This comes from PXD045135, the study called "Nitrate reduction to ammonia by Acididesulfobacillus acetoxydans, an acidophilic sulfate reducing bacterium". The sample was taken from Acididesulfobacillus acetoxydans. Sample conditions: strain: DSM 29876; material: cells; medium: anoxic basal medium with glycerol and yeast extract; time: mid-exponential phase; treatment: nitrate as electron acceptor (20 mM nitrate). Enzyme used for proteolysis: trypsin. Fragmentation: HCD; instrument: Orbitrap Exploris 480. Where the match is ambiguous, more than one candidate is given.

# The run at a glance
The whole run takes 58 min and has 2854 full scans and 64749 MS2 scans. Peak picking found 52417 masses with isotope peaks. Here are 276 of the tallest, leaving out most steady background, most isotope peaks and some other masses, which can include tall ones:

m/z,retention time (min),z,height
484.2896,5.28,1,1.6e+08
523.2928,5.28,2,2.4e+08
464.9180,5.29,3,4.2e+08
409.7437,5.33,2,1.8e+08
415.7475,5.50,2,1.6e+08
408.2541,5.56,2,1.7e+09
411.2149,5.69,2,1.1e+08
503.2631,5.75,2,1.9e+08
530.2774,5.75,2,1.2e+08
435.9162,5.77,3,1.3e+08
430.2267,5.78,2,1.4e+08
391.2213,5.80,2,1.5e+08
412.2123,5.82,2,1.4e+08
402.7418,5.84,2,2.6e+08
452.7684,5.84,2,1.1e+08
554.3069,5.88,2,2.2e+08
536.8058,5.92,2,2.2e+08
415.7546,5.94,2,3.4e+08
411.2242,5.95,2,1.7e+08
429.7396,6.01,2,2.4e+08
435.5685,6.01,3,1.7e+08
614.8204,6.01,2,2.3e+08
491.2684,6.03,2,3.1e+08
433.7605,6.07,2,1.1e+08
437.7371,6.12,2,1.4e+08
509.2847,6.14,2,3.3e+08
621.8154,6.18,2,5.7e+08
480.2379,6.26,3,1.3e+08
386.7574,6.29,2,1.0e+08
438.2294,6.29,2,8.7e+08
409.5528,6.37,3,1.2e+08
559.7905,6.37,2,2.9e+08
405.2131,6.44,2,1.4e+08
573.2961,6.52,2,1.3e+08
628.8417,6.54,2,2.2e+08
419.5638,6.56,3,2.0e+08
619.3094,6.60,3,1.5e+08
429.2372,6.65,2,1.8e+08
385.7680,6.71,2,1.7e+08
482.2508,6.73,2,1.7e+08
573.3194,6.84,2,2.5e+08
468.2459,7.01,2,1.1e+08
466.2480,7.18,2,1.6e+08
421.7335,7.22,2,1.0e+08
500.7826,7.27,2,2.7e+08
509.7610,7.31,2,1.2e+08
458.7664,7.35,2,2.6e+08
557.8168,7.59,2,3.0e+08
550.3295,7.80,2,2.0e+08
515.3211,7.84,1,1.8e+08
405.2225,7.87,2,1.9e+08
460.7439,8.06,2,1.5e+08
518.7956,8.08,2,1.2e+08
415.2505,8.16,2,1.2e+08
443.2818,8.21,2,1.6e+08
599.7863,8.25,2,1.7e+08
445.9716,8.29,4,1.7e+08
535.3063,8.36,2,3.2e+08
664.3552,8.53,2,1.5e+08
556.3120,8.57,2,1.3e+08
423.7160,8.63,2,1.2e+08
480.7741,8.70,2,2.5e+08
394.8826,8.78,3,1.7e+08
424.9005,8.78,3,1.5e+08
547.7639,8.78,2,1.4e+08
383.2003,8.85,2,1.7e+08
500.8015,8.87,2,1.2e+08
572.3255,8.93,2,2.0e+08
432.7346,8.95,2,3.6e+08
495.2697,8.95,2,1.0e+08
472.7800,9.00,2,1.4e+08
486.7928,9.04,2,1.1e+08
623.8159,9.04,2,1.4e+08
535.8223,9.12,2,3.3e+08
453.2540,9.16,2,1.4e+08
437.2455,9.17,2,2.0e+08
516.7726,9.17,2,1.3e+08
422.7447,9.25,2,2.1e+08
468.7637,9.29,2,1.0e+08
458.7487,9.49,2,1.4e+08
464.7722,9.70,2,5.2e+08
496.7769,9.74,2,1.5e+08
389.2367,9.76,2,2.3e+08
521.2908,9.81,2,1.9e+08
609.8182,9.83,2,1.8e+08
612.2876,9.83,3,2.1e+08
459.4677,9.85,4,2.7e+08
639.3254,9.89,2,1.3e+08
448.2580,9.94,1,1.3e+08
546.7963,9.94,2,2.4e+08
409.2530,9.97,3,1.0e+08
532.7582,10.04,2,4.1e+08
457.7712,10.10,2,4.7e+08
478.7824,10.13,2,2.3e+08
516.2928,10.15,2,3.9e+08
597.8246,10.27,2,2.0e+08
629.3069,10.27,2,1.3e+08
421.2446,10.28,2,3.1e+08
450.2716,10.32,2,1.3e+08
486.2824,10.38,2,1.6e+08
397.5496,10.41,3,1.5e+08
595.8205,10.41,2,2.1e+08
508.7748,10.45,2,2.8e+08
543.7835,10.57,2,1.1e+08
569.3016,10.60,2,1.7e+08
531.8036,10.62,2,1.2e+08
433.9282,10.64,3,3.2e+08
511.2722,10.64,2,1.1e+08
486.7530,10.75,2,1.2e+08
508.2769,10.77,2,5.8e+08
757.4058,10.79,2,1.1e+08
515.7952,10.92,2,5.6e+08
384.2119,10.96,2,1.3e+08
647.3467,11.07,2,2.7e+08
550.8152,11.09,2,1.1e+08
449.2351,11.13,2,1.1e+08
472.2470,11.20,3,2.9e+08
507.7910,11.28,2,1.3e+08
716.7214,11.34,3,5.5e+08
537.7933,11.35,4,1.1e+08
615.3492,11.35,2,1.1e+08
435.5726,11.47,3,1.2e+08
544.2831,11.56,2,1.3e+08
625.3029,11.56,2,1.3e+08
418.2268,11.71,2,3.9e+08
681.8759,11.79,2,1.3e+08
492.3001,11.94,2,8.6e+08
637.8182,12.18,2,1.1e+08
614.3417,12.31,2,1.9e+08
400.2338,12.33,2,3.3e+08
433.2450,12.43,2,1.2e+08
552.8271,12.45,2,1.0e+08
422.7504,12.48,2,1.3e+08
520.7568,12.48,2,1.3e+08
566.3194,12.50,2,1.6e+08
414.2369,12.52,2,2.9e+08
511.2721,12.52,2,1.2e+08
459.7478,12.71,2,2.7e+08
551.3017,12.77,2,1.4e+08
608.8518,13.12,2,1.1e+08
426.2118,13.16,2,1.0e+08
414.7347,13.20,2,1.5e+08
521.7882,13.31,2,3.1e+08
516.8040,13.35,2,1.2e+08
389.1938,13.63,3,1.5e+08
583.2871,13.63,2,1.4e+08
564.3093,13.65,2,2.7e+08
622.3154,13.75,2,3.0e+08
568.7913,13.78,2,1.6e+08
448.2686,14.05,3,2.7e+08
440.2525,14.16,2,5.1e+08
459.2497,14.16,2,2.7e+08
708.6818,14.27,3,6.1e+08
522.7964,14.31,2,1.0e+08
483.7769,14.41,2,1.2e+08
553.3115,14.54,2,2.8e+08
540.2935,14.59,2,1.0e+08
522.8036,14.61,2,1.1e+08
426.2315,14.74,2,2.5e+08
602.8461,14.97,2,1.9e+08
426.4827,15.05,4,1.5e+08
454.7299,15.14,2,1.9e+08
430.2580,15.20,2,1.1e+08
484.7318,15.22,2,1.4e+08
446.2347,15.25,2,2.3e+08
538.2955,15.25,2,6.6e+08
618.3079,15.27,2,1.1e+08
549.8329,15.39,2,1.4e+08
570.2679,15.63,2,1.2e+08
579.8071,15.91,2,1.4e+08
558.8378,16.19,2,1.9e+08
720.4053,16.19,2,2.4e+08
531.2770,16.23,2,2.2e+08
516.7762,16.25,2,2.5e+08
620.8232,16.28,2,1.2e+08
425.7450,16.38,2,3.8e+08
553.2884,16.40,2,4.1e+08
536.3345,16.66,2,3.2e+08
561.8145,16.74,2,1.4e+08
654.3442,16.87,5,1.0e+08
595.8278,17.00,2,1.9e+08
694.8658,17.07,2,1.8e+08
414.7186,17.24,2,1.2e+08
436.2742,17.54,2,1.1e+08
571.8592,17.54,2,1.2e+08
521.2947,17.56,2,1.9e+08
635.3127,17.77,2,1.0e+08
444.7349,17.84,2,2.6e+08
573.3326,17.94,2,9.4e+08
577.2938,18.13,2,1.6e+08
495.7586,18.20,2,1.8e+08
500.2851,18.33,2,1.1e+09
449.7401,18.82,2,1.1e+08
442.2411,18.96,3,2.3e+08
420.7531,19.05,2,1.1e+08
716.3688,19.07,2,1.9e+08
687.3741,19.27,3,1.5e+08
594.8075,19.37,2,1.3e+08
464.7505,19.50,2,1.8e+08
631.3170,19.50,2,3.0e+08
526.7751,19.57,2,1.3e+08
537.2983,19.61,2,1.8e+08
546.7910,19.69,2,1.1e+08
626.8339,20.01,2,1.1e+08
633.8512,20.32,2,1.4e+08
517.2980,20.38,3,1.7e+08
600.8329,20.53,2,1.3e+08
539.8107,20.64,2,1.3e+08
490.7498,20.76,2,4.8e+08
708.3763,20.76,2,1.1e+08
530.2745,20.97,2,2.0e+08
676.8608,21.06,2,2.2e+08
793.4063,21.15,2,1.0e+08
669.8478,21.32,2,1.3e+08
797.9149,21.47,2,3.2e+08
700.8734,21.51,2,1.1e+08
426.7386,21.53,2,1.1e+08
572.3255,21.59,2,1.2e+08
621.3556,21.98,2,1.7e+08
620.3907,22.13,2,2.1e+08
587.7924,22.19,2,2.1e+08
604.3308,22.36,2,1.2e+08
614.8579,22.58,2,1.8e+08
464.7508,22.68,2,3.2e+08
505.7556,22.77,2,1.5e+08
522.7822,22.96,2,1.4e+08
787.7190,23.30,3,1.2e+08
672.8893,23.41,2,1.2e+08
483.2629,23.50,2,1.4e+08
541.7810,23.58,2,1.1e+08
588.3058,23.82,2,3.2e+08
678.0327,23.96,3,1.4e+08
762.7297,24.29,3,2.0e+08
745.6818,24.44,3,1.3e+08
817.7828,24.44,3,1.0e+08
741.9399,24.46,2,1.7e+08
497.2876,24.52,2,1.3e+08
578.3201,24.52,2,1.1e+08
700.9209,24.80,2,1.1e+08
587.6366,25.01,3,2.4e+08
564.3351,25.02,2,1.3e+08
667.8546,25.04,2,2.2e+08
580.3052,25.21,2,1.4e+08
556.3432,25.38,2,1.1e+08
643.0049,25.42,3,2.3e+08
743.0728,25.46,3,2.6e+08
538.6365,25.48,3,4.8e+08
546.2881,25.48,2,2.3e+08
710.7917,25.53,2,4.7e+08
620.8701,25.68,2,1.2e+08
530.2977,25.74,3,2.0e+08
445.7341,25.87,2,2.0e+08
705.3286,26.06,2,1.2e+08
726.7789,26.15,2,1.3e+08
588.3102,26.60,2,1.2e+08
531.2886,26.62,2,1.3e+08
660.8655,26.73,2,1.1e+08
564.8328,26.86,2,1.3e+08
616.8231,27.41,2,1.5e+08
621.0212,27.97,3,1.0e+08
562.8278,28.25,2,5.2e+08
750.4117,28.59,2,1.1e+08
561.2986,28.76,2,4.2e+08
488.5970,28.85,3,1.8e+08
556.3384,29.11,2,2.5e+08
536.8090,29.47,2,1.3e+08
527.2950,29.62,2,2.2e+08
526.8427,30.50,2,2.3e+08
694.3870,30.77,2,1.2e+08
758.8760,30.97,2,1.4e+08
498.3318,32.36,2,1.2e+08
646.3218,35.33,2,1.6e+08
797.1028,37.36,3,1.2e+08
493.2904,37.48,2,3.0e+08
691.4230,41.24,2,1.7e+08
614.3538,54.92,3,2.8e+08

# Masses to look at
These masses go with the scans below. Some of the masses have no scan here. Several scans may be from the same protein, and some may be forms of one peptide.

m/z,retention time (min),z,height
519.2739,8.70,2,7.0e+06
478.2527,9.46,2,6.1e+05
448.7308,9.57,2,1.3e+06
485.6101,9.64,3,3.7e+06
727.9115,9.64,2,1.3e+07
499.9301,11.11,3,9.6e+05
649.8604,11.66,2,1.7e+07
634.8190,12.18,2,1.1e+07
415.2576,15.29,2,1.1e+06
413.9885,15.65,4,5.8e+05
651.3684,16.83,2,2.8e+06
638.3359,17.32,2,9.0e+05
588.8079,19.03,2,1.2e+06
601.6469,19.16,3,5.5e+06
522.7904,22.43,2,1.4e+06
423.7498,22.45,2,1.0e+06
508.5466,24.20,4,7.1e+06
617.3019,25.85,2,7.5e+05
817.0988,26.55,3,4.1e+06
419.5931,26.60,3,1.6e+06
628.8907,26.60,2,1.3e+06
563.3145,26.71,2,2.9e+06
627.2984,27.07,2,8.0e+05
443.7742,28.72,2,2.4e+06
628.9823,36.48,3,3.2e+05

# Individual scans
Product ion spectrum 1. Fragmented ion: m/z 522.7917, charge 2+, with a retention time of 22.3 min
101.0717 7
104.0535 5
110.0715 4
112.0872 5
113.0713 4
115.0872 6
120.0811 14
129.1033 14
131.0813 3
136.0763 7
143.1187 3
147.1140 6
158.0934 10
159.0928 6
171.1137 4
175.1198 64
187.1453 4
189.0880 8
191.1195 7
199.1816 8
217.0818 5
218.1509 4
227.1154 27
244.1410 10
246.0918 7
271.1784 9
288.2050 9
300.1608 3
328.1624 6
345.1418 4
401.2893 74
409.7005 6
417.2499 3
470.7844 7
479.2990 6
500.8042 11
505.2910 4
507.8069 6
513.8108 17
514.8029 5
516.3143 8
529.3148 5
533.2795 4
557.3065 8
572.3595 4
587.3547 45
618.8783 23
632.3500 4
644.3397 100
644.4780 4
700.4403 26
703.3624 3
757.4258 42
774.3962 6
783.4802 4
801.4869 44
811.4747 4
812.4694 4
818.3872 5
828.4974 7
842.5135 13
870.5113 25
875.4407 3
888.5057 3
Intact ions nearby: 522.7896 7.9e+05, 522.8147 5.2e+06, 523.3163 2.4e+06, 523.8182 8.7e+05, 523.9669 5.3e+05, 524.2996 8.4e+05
Top hit: SEQLGLELR (0.99)
Peak identities: 101.0717 Q immonium, 112.0872 R-NH3 immonium, 158.0934 y1-NH3+, 175.1198 y1+, 189.0880 a2+, 217.0818 b2+, 271.1784 y2-NH3+, 288.2050 y2+, 345.1418 b3+, 417.2499 y3+, 587.3547 y5+, 700.4403 y6+, 811.4747 y7-NH3+, 828.4974 y7+
Probably co-isolated: SRTLADLIR, 2+, precursor 522.81. Ions: 244.1410 b2+, 401.2893 y3+, 516.3143 y4+, 529.3148 b5+, 644.3397 b6+, 757.4258 b7+, 801.4869 y7+, 870.5113 b8+

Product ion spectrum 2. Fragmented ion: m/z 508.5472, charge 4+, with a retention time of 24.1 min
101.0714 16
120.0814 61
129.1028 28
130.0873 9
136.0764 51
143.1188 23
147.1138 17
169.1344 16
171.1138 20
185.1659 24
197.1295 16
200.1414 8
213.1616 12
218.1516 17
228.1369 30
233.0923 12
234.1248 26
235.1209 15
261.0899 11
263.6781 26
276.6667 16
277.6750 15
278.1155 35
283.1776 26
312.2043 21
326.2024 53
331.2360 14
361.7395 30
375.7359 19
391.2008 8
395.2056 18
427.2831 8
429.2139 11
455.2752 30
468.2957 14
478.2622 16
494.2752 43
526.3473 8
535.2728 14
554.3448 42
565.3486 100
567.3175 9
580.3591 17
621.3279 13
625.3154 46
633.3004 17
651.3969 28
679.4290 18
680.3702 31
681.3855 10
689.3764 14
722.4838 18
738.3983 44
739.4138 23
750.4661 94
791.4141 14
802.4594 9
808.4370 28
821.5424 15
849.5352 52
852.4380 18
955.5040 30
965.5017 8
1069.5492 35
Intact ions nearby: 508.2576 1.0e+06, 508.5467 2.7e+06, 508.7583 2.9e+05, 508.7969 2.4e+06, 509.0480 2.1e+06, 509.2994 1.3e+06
Top hit: VAQRVPVVINFQDPHLAK (0.99)
Peak identities: 101.0714 Q immonium, 120.0814 F immonium, 129.1028 y1-H2O+, 130.0873 y1-NH3+, 143.1188 a2+, 147.1138 y1+, 169.1344 int VP-CO, 171.1138 b2+, 185.1659 int VI-CO, 197.1295 int VP, 200.1414 y2-H2O+, 213.1616 int VI, 218.1516 y2+, 228.1369 int IN, 235.1209 int PH, 277.6750 b5++, 283.1776 y5++, 326.2024 b6++, 331.2360 y3+, 375.7359 b7++, 427.2831 a4+, 455.2752 b4+, 468.2957 y4+, 526.3473 a5+, 535.2728 y9++, 554.3448 b5+, 565.3486 y5+, 651.3969 b6+, 680.3702 y6+, 739.4138 y13++, 750.4661 b7+, 791.4141 y7-NH3+, 808.4370 y7+, 821.5424 a8+, 849.5352 b8+, 955.5040 y8+, 1069.5492 y9+
Probably co-isolated: YNLMVGYR, 2+, precursor 508.26. Ions: 278.1155 b2+, 391.2008 b3+, 395.2056 y3+, 494.2752 y4+, 625.3154 y5+, 738.3983 y6+

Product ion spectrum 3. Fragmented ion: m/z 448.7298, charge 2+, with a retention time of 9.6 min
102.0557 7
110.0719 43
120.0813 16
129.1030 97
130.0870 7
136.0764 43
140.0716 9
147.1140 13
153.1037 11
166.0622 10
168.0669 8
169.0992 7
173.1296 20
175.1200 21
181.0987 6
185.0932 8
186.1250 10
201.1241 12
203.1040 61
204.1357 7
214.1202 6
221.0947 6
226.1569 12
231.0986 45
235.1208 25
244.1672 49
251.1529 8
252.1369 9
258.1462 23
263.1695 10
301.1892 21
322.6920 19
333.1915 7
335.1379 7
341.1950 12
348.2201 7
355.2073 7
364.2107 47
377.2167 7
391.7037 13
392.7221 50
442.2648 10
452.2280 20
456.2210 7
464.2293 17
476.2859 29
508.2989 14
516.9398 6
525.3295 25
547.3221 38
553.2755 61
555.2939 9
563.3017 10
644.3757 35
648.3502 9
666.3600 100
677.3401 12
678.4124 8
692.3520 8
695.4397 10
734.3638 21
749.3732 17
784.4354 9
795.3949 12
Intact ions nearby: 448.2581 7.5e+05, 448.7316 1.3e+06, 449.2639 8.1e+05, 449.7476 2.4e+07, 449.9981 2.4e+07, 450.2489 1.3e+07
Top hit: TELTYNR (0.99)
Peak identities: 102.0557 E immonium, 136.0764 Y immonium, 175.1200 y1+, 203.1040 a2+, 231.0986 b2+, 452.2280 y3+, 553.2755 y4+, 648.3502 y5-H2O+, 666.3600 y5+
Probably co-isolated: YGNVMASR, 2+, precursor 449.22. Ions: 221.0947 b2+, 333.1915 y3+, 335.1379 b3+, 464.2293 y4+, 563.3017 y5+, 677.3401 y6+, 734.3638 y7+

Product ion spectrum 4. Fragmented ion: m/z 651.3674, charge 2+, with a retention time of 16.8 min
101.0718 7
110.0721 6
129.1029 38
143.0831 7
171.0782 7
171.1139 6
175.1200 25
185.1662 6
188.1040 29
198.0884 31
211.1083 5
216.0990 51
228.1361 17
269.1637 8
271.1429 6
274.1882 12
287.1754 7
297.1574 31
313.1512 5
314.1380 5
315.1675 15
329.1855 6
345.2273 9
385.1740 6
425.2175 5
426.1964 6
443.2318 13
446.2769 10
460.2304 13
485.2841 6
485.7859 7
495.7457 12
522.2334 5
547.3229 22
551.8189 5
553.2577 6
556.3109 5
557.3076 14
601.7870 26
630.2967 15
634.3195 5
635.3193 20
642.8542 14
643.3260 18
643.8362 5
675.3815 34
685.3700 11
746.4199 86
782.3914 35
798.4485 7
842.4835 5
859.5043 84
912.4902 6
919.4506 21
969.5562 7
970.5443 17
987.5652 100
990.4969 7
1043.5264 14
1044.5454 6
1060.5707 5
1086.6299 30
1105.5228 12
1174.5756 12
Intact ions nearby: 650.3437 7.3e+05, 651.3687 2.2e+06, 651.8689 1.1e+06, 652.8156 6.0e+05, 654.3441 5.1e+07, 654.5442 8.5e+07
Top hit: NTVQLAQTTGLR (0.99)
Peak identities: 101.0718 Q immonium, 171.1139 int GL, 175.1200 y1+, 188.1040 a2+, 198.0884 b2-H2O+, 216.0990 b2+, 228.1361 int VQ, 287.1754 a3+, 297.1574 b3-H2O+, 315.1675 b3+, 329.1855 y6-H2O++, 345.2273 y3+, 425.2175 b4-H2O+, 426.1964 b4-NH3+, 443.2318 b4+, 446.2769 y4+, 485.2841 y9-H2O++, 485.7859 y9-H2O++ 13C, 547.3229 y5+, 556.3109 b5+, 642.8542 parent-NH3++, 675.3815 y6+, 746.4199 y7+, 842.4835 y8-NH3+, 859.5043 y8+, 969.5562 y9-H2O+, 970.5443 y9-NH3+, 987.5652 y9+, 1086.6299 y10+
Probably co-isolated: TPDAHFMTEVR, 2+, precursor 652.31. Ions: 274.1882 y2+, 314.1380 b3+, 385.1740 b4+, 522.2334 b5+, 635.3193 y5+, 782.3914 y6+, 919.4506 y7+, 1105.5228 y9+

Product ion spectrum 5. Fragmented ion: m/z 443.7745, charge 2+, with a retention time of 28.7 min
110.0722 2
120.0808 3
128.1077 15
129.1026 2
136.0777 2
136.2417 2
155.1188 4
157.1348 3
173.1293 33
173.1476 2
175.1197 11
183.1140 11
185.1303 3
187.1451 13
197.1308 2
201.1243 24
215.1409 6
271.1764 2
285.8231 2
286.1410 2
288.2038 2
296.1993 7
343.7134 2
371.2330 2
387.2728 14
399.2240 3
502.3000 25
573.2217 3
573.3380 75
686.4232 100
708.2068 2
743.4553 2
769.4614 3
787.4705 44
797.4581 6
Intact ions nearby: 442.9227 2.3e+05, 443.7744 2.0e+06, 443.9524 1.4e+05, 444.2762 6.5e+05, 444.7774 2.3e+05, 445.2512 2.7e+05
Top hit: VTLADVLR (0.50); alternatively VTIADVLR (0.50)
Peak identities, assuming the first: 157.1348 int LA-CO, 173.1293 a2+, 175.1197 y1+, 183.1140 b2-H2O+, 185.1303 int LA, 187.1451 int TL-CO, 197.1308 int TL-H2O, 201.1243 b2+, 215.1409 int TL, 271.1764 y2-NH3+, 286.1410 int ADV, 288.2038 y2+, 296.1993 b3-H2O+, 343.7134 y6++, 387.2728 y3+, 399.2240 int LADV, 502.3000 y4+, 573.3380 y5+, 686.4232 y6+, 769.4614 y7-H2O+, 787.4705 y7+

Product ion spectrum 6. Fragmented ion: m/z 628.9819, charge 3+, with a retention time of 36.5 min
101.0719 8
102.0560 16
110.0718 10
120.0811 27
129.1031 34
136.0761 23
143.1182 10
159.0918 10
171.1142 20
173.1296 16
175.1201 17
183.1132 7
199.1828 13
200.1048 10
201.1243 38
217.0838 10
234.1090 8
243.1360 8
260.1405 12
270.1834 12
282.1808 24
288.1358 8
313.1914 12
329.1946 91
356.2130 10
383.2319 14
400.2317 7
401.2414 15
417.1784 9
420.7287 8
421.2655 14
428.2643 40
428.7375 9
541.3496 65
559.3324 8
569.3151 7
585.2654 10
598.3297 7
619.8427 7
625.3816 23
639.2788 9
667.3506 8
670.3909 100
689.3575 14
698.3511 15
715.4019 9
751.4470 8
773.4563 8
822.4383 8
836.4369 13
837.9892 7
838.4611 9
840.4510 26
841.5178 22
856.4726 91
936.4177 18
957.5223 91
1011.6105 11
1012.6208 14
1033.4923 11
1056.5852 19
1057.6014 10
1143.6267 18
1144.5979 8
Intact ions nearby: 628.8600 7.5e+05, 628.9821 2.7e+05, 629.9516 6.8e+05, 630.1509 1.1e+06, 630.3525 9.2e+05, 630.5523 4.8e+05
Top hit: TGHEVDPAEIFAKVGWE (0.90)
Peak identities: 102.0560 E immonium, 110.0718 H immonium, 120.0811 F immonium, 159.0918 W immonium, 639.2788 b6+, 689.3575 y6+, 698.3511 b13++, 836.4369 y7+, 936.4177 b9+
Probably co-isolated: LSVTWELVPGR, 2+, precursor 628.86. Ions: 175.1201 y1+, 201.1243 b2+, 329.1946 y3+, 401.2414 b4+, 428.2643 y4+, 541.3496 y5+, 670.3909 y6+, 856.4726 y7+, 957.5223 y8+, 1056.5852 y9+, 1143.6267 y10+

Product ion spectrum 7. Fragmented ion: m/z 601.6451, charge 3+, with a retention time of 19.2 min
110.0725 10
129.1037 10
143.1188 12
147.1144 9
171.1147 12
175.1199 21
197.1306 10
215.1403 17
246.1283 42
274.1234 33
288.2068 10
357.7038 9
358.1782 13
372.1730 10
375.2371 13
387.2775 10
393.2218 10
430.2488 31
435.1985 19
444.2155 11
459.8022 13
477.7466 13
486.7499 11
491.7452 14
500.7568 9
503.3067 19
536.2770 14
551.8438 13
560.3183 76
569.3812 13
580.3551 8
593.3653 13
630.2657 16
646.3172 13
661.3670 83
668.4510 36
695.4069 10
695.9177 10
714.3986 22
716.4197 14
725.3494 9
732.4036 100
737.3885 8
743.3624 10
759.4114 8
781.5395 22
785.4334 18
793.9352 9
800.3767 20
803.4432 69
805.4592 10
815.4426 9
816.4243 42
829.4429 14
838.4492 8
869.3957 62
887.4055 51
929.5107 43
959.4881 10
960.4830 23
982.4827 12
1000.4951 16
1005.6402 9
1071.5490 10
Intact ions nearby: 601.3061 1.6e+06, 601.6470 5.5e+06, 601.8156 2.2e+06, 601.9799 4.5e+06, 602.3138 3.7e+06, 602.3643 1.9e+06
Top hit: AYHGNSLGSLAATGQSIR (0.99)
Peak identities: 110.0725 H immonium, 143.1188 int LG-CO, 171.1147 int LG, 175.1199 y1+, 288.2068 y2+, 357.7038 y7-H2O++, 372.1730 b3+, 375.2371 y3+, 393.2218 y8-H2O++, 435.1985 b9-H2O++, 491.7452 b10-H2O++, 560.3183 y5+, 630.2657 b6+, 661.3670 y6+, 714.3986 y7-H2O+, 732.4036 y7+, 785.4334 y8-H2O+, 800.3767 b8+, 803.4432 y8+, 869.3957 b9-H2O+, 887.4055 b9+, 982.4827 b10-H2O+, 1000.4951 b10+

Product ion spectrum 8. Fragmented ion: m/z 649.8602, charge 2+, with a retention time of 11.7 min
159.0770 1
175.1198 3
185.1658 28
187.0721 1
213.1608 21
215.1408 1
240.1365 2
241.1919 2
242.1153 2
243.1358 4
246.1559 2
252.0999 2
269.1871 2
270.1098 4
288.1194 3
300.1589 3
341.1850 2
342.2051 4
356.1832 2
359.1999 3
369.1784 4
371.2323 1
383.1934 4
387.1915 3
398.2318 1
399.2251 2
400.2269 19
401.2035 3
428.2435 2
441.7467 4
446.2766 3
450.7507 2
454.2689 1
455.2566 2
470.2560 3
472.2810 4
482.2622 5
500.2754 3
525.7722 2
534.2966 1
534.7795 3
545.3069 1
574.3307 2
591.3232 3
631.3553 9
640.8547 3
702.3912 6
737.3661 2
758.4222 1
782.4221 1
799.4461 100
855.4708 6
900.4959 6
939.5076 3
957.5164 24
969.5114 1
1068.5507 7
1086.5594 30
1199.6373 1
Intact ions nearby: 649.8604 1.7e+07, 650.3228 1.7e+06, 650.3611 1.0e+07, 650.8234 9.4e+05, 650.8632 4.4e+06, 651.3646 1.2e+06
Top hit: VLEGTPAGQTVAR (0.99)
Peak identities: 159.0770 int GT, 175.1198 y1+, 185.1658 a2+, 187.0721 int EG, 213.1608 b2+, 215.1408 int LE-CO, 243.1358 int LE, 246.1559 y2+, 270.1098 int EGT-H2O, 288.1194 int EGT, 300.1589 int LEG, 342.2051 b3+, 371.2323 a4+, 399.2251 b4+, 400.2269 y8++, 401.2035 int LEGT, 441.7467 y9-H2O++, 446.2766 y4+, 450.7507 y9++, 470.2560 y10-H2O++, 472.2810 a5+, 482.2622 b5-H2O+, 500.2754 b5+, 534.7795 y11-H2O++, 574.3307 y5+, 591.3232 y12-H2O++, 631.3553 y6+, 640.8547 parent-H2O++, 702.3912 y7+, 782.4221 y8-NH3+, 799.4461 y8+, 900.4959 y9+, 939.5076 y10-H2O+, 957.5164 y10+, 1068.5507 y11-H2O+, 1086.5594 y11+, 1199.6373 y12+
Probably co-isolated: DSQNPGGVSVPSR, 2+, precursor 650.32. Ions: 545.3069 y5+, 758.4222 y8+, 855.4708 y9+, 969.5114 y10+

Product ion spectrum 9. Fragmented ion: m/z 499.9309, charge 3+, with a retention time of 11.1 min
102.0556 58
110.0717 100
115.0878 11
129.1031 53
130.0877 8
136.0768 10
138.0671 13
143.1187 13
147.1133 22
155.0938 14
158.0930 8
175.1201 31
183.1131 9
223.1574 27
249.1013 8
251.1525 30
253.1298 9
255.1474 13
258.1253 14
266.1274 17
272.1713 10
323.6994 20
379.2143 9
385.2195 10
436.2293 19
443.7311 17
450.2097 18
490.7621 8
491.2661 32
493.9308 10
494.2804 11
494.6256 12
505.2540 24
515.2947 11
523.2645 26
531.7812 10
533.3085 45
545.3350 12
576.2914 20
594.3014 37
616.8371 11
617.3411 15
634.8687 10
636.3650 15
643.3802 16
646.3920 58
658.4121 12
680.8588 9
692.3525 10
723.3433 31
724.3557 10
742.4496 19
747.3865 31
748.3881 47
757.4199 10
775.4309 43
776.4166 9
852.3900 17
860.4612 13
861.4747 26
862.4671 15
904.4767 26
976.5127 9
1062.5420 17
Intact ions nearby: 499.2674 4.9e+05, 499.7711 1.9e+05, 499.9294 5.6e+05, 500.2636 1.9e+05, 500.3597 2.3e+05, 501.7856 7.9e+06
Top hit: HQGISAEELERTK (0.99)
Peak identities: 102.0556 E immonium, 110.0717 H immonium, 129.1031 y1-H2O+, 130.0877 y1-NH3+, 147.1133 y1+, 249.1013 b2-NH3+, 253.1298 b5-H2O++, 266.1274 b2+, 323.6994 y5++, 379.2143 y6-H2O++, 436.2293 b4+, 443.7311 y7-H2O++, 493.9308 parent-H2O+++, 505.2540 b5-H2O+, 515.2947 y4-H2O+, 523.2645 b5+, 531.7812 y9++, 533.3085 y4+, 576.2914 b6-H2O+, 594.3014 b6+, 616.8371 y11++, 617.3411 y11++ 13C, 646.3920 y5+, 680.8588 y12++, 723.3433 b7+, 757.4199 y6-H2O+, 775.4309 y6+, 852.3900 b8+, 904.4767 y7+, 1062.5420 y9+

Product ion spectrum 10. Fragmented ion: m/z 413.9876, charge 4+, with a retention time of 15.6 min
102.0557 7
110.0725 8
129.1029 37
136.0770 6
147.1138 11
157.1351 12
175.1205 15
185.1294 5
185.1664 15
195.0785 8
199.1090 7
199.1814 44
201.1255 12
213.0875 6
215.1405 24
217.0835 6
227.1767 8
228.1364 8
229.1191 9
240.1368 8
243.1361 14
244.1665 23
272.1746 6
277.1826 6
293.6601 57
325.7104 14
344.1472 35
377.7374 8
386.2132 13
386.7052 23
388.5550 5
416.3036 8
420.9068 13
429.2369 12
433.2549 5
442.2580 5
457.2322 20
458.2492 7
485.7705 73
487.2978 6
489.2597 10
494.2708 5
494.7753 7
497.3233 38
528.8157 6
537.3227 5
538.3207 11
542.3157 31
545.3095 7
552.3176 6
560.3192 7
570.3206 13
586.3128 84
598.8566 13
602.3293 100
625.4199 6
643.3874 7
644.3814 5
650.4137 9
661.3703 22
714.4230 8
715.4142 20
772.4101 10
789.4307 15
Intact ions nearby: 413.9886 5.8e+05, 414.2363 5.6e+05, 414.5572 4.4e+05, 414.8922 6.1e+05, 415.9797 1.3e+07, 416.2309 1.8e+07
Top hit: IDDILISEEKPKPR (0.99)
Peak identities: 102.0557 E immonium, 175.1205 y1+, 201.1255 a2+, 229.1191 b2+, 272.1746 y2+, 344.1472 b3+, 377.7374 y6++, 429.2369 a4+, 433.2549 y7-H2O++, 442.2580 y7++, 457.2322 b4+, 485.7705 y8++, 497.3233 y4+, 542.3157 y9++, 570.3206 b5+, 598.8566 y10++, 625.4199 y5+

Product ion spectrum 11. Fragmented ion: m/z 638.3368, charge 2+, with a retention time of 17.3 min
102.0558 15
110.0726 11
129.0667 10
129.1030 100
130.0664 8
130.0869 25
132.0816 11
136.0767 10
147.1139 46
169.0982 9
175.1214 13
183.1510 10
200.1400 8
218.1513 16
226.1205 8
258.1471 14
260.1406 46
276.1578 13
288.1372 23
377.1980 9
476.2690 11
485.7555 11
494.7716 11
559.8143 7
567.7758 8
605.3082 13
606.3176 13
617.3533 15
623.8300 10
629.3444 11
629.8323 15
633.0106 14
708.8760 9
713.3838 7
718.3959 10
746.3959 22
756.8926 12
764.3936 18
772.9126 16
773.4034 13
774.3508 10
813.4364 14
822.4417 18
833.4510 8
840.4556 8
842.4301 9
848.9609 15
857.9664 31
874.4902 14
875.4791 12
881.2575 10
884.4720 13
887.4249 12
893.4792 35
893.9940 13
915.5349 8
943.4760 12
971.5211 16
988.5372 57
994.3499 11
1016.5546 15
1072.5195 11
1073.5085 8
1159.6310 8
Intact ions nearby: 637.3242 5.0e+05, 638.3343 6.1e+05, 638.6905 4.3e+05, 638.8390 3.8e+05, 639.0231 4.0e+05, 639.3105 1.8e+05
Top hit: TWNKEDLLEK (0.99)
Peak identities: 102.0558 E immonium, 129.1030 y1-H2O+, 130.0869 y1-NH3+, 147.1139 y1+, 258.1471 y2-H2O+, 260.1406 a2+, 276.1578 y2+, 288.1372 b2+, 494.7716 y8++, 617.3533 y5+, 629.8323 parent-NH3++, 746.3959 y6+, 774.3508 b6+, 874.4902 y7+, 887.4249 b7+, 971.5211 y8-NH3+, 988.5372 y8+

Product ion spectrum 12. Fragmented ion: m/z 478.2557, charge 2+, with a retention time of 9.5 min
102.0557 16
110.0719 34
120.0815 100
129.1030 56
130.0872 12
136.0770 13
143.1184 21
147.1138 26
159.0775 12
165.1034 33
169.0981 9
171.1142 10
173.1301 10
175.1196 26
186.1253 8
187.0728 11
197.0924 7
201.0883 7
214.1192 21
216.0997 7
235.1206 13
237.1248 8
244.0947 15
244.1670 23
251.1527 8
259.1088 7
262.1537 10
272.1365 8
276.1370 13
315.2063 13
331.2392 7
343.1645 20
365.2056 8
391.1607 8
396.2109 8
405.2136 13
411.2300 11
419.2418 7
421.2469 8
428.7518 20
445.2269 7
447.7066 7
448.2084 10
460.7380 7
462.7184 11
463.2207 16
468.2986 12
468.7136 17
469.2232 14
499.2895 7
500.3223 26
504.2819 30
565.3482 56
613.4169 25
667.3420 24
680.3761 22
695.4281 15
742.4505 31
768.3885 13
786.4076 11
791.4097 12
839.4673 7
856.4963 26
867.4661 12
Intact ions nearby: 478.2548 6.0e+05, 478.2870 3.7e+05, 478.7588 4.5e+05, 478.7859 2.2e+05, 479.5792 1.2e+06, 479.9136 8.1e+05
Compared with scan 2, this peptide measures about 1075.66 Da lighter. Shared peaks include scan 2's y1+, y3+, y4+, y5+ and y6+.
Top hit: FQDPHLAK (0.99)
Peak identities: 110.0719 H immonium, 120.0815 F immonium, 129.1030 y1-H2O+, 130.0872 y1-NH3+, 147.1138 y1+, 259.1088 b2-NH3+, 276.1370 b2+, 331.2392 y3+, 391.1607 b3+, 396.2109 y7-NH3++, 419.2418 int PHLA, 468.2986 y4+, 565.3482 y5+, 680.3761 y6+, 791.4097 y7-NH3+

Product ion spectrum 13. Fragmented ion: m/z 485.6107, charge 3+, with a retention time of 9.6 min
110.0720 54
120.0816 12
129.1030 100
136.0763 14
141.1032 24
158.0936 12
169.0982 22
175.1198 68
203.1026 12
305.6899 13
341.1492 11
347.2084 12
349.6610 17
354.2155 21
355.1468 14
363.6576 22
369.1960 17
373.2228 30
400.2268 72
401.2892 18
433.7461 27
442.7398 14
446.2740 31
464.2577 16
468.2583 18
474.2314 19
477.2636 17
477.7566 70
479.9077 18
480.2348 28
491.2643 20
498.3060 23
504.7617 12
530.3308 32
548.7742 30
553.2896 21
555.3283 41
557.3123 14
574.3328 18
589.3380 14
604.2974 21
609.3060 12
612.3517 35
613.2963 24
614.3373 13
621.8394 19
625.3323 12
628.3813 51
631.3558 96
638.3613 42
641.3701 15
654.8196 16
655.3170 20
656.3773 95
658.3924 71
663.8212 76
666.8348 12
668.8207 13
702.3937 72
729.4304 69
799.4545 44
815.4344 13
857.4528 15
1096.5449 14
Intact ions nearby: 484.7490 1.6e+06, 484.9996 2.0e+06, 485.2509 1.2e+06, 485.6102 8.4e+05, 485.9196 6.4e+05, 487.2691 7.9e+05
Against scan 8, the neutral mass is about 156.10 Da heavier. Shared peaks include that scan's y1+, y4+, y5+, y6+, y7+ and y8++. Shifted by that mass: scan 8's b3+ to 498.3060 (b4+ here), b4+ to 555.3283 (b5+ here), b5+ to 656.3773 (b6+ here).
Top hit: RVLEGTPAGQTVAR (0.99)
Peak identities: 120.0816 b2-NH3++, 158.0936 y1-NH3+, 175.1198 y1+, 400.2268 y8++, 446.2740 y4+, 498.3060 b4+, 555.3283 b5+, 557.3123 y5-NH3+, 574.3328 y5+, 628.3813 a6+, 631.3558 y6+, 638.3613 b6-H2O+, 656.3773 b6+, 702.3937 y7+
Probably co-isolated: KTEDDHAQELLR, 3+, precursor 485.58. Ions: 401.2892 y3+, 530.3308 y4+, 658.3924 y5+, 729.4304 y6+, 1096.5449 y9+

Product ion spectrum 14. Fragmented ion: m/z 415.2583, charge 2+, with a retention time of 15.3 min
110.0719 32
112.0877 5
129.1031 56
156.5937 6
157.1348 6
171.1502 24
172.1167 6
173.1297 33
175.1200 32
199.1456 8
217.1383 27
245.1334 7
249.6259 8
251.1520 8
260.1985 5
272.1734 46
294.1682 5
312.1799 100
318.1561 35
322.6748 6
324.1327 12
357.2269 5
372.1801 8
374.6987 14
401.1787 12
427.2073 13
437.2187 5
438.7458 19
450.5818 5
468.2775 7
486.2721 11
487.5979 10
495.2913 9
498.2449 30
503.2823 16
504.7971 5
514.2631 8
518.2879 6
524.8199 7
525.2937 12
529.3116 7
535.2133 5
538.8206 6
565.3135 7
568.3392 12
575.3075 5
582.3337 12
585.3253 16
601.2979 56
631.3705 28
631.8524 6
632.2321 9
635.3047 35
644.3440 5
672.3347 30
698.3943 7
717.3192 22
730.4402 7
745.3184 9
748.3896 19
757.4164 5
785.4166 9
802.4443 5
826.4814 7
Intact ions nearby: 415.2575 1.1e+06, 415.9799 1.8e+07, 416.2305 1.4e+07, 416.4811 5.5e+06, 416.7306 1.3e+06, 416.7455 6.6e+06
Top hit: VVIEEIK (0.90)
Peak identities: 129.1031 y1-H2O+, 171.1502 a2+, 199.1456 b2+, 260.1985 y2+, 518.2879 y4+, 631.3705 y5+, 730.4402 y6+
Probably co-isolated: SLREDALKLHADHR, 4+, precursor 415.98. Ions: 175.1200 y1+, 312.1799 y2+, 357.2269 b3+, 427.2073 y3+, 486.2721 b4+, 498.2449 y4+, 601.2979 b5+, 635.3047 y5+, 672.3347 b6+, 748.3896 y6+, 785.4166 b7+

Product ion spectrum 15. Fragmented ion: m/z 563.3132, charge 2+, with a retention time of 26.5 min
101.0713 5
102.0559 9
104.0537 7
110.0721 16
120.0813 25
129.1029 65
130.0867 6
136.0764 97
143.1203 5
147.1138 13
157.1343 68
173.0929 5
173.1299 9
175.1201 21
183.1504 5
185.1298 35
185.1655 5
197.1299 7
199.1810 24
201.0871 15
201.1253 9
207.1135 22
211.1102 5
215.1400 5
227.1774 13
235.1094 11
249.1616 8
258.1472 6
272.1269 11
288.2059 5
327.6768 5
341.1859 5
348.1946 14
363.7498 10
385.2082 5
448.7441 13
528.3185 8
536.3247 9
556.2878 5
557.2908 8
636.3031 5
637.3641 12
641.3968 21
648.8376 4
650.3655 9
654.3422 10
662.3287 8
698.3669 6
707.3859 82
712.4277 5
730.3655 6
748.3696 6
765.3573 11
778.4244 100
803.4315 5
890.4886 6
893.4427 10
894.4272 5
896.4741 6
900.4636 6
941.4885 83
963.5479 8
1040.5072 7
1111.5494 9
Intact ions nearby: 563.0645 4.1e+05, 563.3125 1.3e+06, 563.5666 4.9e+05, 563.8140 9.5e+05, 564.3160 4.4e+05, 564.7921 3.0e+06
Top hit: ALYAGNFTLR (0.99)
Peak identities: 120.0813 F immonium, 136.0764 Y immonium, 157.1343 a2+, 175.1201 y1+, 185.1298 b2+, 197.1299 int TL-H2O, 207.1135 int YA-CO, 215.1400 int TL, 235.1094 int YA, 288.2059 y2+, 348.1946 b3+, 536.3247 y4+, 650.3655 y5+, 707.3859 y6+, 778.4244 y7+, 941.4885 y8+

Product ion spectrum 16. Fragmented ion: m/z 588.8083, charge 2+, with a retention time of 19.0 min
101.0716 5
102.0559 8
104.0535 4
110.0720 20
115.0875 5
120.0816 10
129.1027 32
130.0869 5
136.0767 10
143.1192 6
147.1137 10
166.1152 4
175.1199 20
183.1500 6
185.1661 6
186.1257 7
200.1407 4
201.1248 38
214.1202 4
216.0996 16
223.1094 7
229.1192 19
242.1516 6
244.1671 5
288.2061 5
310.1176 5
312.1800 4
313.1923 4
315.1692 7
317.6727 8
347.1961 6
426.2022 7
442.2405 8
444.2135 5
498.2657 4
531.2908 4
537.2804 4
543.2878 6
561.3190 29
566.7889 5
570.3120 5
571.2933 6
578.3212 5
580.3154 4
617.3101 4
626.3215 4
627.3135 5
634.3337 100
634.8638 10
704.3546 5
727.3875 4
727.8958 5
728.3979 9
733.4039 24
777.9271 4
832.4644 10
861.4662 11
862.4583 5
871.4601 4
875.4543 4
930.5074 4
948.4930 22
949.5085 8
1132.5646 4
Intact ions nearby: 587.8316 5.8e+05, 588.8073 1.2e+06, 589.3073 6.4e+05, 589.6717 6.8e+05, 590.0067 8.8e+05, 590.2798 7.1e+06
Top hit: DLSQVPQAYR (0.99)
Peak identities: 101.0716 Q immonium, 136.0767 Y immonium, 175.1199 y1+, 201.1248 a2+, 216.0996 int SQ, 229.1192 b2+, 315.1692 int SQV, 317.6727 y5++, 426.2022 b4-H2O+, 444.2135 b4+, 531.2908 y9++, 537.2804 y4+, 543.2878 b5+, 617.3101 y5-NH3+, 634.3337 y5+, 733.4039 y6+, 861.4662 y7+, 948.4930 y8+

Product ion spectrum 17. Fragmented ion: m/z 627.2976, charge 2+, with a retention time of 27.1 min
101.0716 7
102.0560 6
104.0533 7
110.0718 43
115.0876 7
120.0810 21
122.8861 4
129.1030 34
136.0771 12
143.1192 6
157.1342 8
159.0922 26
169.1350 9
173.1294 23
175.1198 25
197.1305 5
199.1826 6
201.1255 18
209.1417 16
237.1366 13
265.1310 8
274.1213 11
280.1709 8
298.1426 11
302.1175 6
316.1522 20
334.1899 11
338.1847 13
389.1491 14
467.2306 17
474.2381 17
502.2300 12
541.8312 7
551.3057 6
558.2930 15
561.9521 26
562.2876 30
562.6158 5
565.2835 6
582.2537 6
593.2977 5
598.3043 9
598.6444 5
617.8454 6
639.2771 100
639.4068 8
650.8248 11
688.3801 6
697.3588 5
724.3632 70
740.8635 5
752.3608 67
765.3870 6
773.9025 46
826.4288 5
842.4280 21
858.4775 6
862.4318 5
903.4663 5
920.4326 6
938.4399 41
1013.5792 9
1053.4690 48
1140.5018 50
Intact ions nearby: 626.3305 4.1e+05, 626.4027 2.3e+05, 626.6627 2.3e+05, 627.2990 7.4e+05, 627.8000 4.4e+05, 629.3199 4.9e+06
Top hit: ISDWLGDEYR (0.99)
Peak identities: 102.0560 E immonium, 136.0771 Y immonium, 159.0922 W immonium, 173.1294 a2+, 175.1198 y1+, 201.1255 b2+, 274.1213 int DW-CO, 298.1426 b3-H2O+, 302.1175 int DW, 316.1522 b3+, 338.1847 y2+, 389.1491 int SDW, 467.2306 y3+, 474.2381 a4+, 502.2300 b4+, 582.2537 y4+, 639.2771 y5+, 752.3608 y6+, 920.4326 y7-H2O+, 938.4399 y7+, 1053.4690 y8+, 1140.5018 y9+

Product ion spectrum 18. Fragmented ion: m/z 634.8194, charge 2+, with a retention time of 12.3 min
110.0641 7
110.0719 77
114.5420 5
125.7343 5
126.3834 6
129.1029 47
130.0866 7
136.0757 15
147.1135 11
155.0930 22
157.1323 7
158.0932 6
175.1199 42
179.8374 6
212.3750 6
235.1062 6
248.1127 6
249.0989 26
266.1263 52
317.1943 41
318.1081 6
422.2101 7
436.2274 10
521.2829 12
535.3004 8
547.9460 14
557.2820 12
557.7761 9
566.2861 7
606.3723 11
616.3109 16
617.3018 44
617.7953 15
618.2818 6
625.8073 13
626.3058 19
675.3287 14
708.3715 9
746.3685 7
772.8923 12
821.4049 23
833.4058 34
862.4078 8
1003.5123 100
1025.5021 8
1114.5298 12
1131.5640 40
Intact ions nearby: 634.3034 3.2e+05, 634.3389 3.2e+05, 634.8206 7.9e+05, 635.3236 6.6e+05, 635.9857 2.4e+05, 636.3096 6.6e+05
Against scan 9, this peptide measures about 229.15 Da lighter. Shared peaks include scan 9's b2+ and b4+. Shifted by that mass, divided by the ion's charge: that scan's y7+ to 675.3287 (y5+ here), y9+ to 833.4058 (y7+ here), y12++ to 566.2861 (y10++ here).
Top hit: HQGISAEELER (0.99)
Peak identities: 110.0719 H immonium, 158.0932 y1-NH3+, 175.1199 y1+, 248.1127 b2-H2O+, 249.0989 b2-NH3+, 266.1263 b2+, 436.2274 b4+, 557.2820 y10-H2O++, 557.7761 y10-NH3++, 566.2861 y10++, 625.8073 parent-H2O++, 626.3058 parent-NH3++, 675.3287 y5+, 746.3685 y6+, 833.4058 y7+, 1003.5123 y9+, 1114.5298 y10-NH3+, 1131.5640 y10+

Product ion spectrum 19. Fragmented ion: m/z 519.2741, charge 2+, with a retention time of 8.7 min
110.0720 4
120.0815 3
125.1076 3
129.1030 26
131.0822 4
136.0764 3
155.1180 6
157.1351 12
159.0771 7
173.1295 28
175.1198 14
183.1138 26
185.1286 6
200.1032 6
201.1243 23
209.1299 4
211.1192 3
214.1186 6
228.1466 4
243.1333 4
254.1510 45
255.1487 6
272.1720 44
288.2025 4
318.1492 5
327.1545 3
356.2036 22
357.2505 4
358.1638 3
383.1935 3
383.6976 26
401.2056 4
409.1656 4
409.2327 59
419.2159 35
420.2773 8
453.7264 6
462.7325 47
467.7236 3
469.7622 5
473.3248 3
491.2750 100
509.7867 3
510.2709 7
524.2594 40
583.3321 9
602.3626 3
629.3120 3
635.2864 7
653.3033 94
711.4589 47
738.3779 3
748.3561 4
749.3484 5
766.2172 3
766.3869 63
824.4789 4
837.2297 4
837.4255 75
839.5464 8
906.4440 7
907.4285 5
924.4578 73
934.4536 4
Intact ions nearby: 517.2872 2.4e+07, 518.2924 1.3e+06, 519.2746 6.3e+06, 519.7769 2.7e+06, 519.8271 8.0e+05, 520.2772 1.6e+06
Top hit: LSALEDHPR (0.99)
Peak identities: 110.0720 H immonium, 131.0822 int SA-CO, 157.1351 int AL-CO, 159.0771 int SA, 173.1295 a2+, 175.1198 y1+, 183.1138 b2-H2O+, 185.1286 int AL, 201.1243 b2+, 243.1333 int LE, 254.1510 b3-H2O+, 255.1487 y2-NH3+, 272.1720 y2+, 318.1492 y5-H2O++, 327.1545 y5++, 358.1638 int LED, 401.2056 int SALE, 409.2327 y3+, 419.2159 y7++, 453.7264 y8-H2O++, 462.7325 y8++, 510.2709 parent-H2O++, 524.2594 y4+, 629.3120 b6+, 635.2864 y5-H2O+, 653.3033 y5+, 837.4255 y7+, 906.4440 y8-H2O+, 907.4285 y8-NH3+, 924.4578 y8+

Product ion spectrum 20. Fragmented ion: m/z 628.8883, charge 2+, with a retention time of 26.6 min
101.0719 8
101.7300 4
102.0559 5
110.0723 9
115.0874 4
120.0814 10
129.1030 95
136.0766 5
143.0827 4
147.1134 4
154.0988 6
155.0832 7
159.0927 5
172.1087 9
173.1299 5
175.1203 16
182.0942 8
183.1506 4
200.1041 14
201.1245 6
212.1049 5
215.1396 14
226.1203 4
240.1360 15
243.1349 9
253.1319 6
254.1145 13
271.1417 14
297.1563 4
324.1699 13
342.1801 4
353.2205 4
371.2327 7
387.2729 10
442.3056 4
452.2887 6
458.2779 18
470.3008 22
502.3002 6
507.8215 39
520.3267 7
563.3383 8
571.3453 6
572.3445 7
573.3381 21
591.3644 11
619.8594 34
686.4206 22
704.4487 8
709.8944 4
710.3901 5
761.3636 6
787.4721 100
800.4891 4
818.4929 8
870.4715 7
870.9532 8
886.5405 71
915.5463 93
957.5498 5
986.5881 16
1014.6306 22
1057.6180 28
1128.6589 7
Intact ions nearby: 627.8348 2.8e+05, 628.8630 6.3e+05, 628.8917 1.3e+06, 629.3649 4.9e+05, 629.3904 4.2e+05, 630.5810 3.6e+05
Top hit: LEKVTLADVLR (0.99)
Peak identities: 102.0559 E immonium, 173.1299 int VT-CO, 175.1203 y1+, 201.1245 int VT, 215.1396 a2+, 243.1349 b2+, 353.2205 b3-H2O+, 371.2327 b3+, 387.2729 y3+, 442.3056 a4+, 452.2887 b4-H2O+, 470.3008 b4+, 502.3002 y4+, 507.8215 y9++, 563.3383 y10-H2O++, 571.3453 b5+, 572.3445 y10++, 573.3381 y5+, 686.4206 y6+, 787.4721 y7+, 886.5405 y8+, 1014.6306 y9+
Probably co-isolated: QAAAPNLAFVVR, 2+, precursor 628.86. Ions: 200.1041 b2+, 271.1417 b3+, 342.1801 b4+, 520.3267 y4+, 591.3644 y5+, 704.4487 y6+, 818.4929 y7+, 915.5463 y8+, 986.5881 y9+, 1057.6180 y10+, 1128.6589 y11+

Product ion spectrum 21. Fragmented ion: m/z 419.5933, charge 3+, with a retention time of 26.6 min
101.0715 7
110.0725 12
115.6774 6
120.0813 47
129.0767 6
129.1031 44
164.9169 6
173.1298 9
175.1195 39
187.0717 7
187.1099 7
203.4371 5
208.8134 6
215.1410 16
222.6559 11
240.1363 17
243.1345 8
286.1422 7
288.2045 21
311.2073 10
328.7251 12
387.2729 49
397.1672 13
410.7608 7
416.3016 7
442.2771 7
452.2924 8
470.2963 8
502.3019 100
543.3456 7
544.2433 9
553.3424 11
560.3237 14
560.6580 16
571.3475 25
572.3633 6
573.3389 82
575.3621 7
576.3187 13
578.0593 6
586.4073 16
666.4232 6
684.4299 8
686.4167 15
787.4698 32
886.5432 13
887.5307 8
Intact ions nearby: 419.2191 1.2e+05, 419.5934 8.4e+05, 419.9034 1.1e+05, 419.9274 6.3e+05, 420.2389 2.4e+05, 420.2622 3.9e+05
The same neutral mass as scan 20, at another charge and at about the same time. Shared peaks include that scan's b5+, y1+, y3+, y4+, y5+, y6+, y7+ and y8+.
Top hit: LEKVTLADVLR (0.99)
Peak identities: 175.1195 y1+, 187.0717 int AD, 215.1410 a2+, 243.1345 b2+, 286.1422 int ADV, 288.2045 y2+, 387.2729 y3+, 452.2924 b4-H2O+, 470.2963 b4+, 502.3019 y4+, 553.3424 b5-H2O+, 571.3475 b5+, 573.3389 y5+, 666.4232 b6-H2O+, 684.4299 b6+, 686.4167 y6+, 787.4698 y7+, 886.5432 y8+

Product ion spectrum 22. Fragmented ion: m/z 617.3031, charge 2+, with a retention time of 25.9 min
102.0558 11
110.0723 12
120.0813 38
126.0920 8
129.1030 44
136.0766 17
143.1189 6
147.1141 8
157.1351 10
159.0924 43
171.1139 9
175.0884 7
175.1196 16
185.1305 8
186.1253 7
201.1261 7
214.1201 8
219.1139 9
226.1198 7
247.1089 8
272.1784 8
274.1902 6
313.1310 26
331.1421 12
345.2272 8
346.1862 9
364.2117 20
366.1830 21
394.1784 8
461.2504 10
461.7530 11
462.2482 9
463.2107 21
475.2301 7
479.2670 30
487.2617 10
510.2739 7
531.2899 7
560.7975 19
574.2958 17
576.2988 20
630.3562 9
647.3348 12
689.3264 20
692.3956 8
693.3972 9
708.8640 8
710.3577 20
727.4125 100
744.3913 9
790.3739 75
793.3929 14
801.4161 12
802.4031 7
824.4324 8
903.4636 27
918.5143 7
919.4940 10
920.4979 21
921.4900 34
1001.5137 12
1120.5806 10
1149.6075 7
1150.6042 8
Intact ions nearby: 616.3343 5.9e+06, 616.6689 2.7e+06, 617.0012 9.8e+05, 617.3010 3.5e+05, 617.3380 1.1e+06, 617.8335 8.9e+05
Top hit: GSWITDVEGNR (0.99)
Peak identities: 102.0558 E immonium, 159.0924 W immonium, 175.1196 y1+, 313.1310 b3-H2O+, 331.1421 b3+, 346.1862 y3+, 475.2301 y4+, 574.2958 y5+, 689.3264 y6+, 790.3739 y7+, 903.4636 y8+

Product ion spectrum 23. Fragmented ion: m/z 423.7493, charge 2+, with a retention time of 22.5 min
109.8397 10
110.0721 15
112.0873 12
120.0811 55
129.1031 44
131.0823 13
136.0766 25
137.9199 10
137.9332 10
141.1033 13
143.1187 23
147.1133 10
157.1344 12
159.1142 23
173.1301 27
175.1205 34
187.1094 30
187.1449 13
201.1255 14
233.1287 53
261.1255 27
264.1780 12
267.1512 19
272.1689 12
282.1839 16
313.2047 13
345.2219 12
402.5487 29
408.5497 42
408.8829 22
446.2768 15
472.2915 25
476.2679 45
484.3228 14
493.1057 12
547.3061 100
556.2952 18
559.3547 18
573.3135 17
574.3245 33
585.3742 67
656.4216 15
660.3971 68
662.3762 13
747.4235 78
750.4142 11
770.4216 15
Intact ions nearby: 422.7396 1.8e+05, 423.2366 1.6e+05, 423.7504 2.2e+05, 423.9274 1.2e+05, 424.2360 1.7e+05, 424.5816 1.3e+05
Top hit: VSLAMIGR (0.99)
Peak identities: 112.0873 R-NH3 immonium, 159.1142 a2+, 175.1205 y1+, 187.1094 b2+, 282.1839 b3-H2O+, 476.2679 y4+, 547.3061 y5+, 660.3971 y6+, 747.4235 y7+

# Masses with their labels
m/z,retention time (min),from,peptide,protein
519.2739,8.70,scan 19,LSALEDHPR,Aminotransferase class-III (A0A8S0XVT4)
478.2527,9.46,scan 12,FQDPHLAK,Biotin-lipoyl like (A0A8S0WKU0)
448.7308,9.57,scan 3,TELTYNR,Mitochondrial-processing peptidase subunit beta (A0A8S0W9E5)
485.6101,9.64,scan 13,RVLEGTPAGQTVAR,Mitochondrial-processing peptidase subunit beta (A0A8S0W9E5)
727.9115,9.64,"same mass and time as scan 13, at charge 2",RVLEGTPAGQTVAR,Mitochondrial-processing peptidase subunit beta (A0A8S0W9E5)
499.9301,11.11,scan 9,HQGISAEELERTK,Mitochondrial-processing peptidase subunit beta (A0A8S0W9E5)
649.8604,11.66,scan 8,VLEGTPAGQTVAR,Mitochondrial-processing peptidase subunit beta (A0A8S0W9E5)
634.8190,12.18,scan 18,HQGISAEELER,Mitochondrial-processing peptidase subunit beta (A0A8S0W9E5)
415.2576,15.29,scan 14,VVIEEIK,Mitochondrial-processing peptidase subunit beta (A0A8S0W9E5)
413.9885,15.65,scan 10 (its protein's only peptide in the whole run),IDDILISEEKPKPR,Uncharacterized protein (A0A8S0XC34) (rests on one peptide)
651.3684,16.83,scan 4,NTVQLAQTTGLR,hisA
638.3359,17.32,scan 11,TWNKEDLLEK,Aminotransferase class-III (A0A8S0XVT4)
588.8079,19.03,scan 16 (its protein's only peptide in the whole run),DLSQVPQAYR,Homeodomain-like (A0A8S0Y2Z7) (rests on one peptide)
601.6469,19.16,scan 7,AYHGNSLGSLAATGQSIR,Aminotransferase class-III (A0A8S0XVT4)
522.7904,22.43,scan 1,SEQLGLELR,Aminotransferase class-III (A0A8S0XVT4)
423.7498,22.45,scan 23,VSLAMIGR,Mitochondrial-processing peptidase subunit beta (A0A8S0W9E5)
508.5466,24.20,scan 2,VAQRVPVVINFQDPHLAK,Biotin-lipoyl like (A0A8S0WKU0)
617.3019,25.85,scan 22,GSWITDVEGNR,Aminotransferase class-III (A0A8S0XVT4)
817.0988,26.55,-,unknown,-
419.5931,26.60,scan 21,LEKVTLADVLR,Mitochondrial-processing peptidase subunit beta (A0A8S0W9E5)
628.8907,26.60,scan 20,LEKVTLADVLR,Mitochondrial-processing peptidase subunit beta (A0A8S0W9E5)
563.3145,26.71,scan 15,ALYAGNFTLR,hisA
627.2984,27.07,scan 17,ISDWLGDEYR,Aminotransferase class-III (A0A8S0XVT4)
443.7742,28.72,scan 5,VTLADVLR (I or L uncertain),Mitochondrial-processing peptidase subunit beta (A0A8S0W9E5)
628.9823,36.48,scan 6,TGHEVDPAEIFAKVGWE,Mitochondrial-processing peptidase subunit beta (A0A8S0W9E5)

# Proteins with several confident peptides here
- Scans 1, 7, 11, 17, 19 and 22: 6 peptides of Aminotransferase class-III (DEACI_1161, A0A8S0XVT4). These scans cover residues 9-18, 42-52, 102-111, 150-167, 349-357 and 360-368 of its 454 residues.
- Scans 2 and 12: 2 peptides of Biotin-lipoyl like (DEACI_0230, A0A8S0WKU0). These scans cover residues 207-224 of its 240 residues.
- Scans 3, 5, 6, 8, 9, 13, 14, 18, 20, 21 and 23: 10 peptides of Mitochondrial-processing peptidase subunit beta (DEACI_0968, A0A8S0W9E5). These scans cover residues 122-128, 214-227, 324-336, 360-366, 377-387 and 398-422 of its 422 residues.
- Scans 4 and 15: 2 peptides of 1-(5-phosphoribosyl)-5-[(5-phosphoribosylamino)methylideneamino] imidazole-4-carboxamide isomerase (hisA, A0A8S0XCF9). These scans cover residues 181-192 and 226-235 of its 243 residues.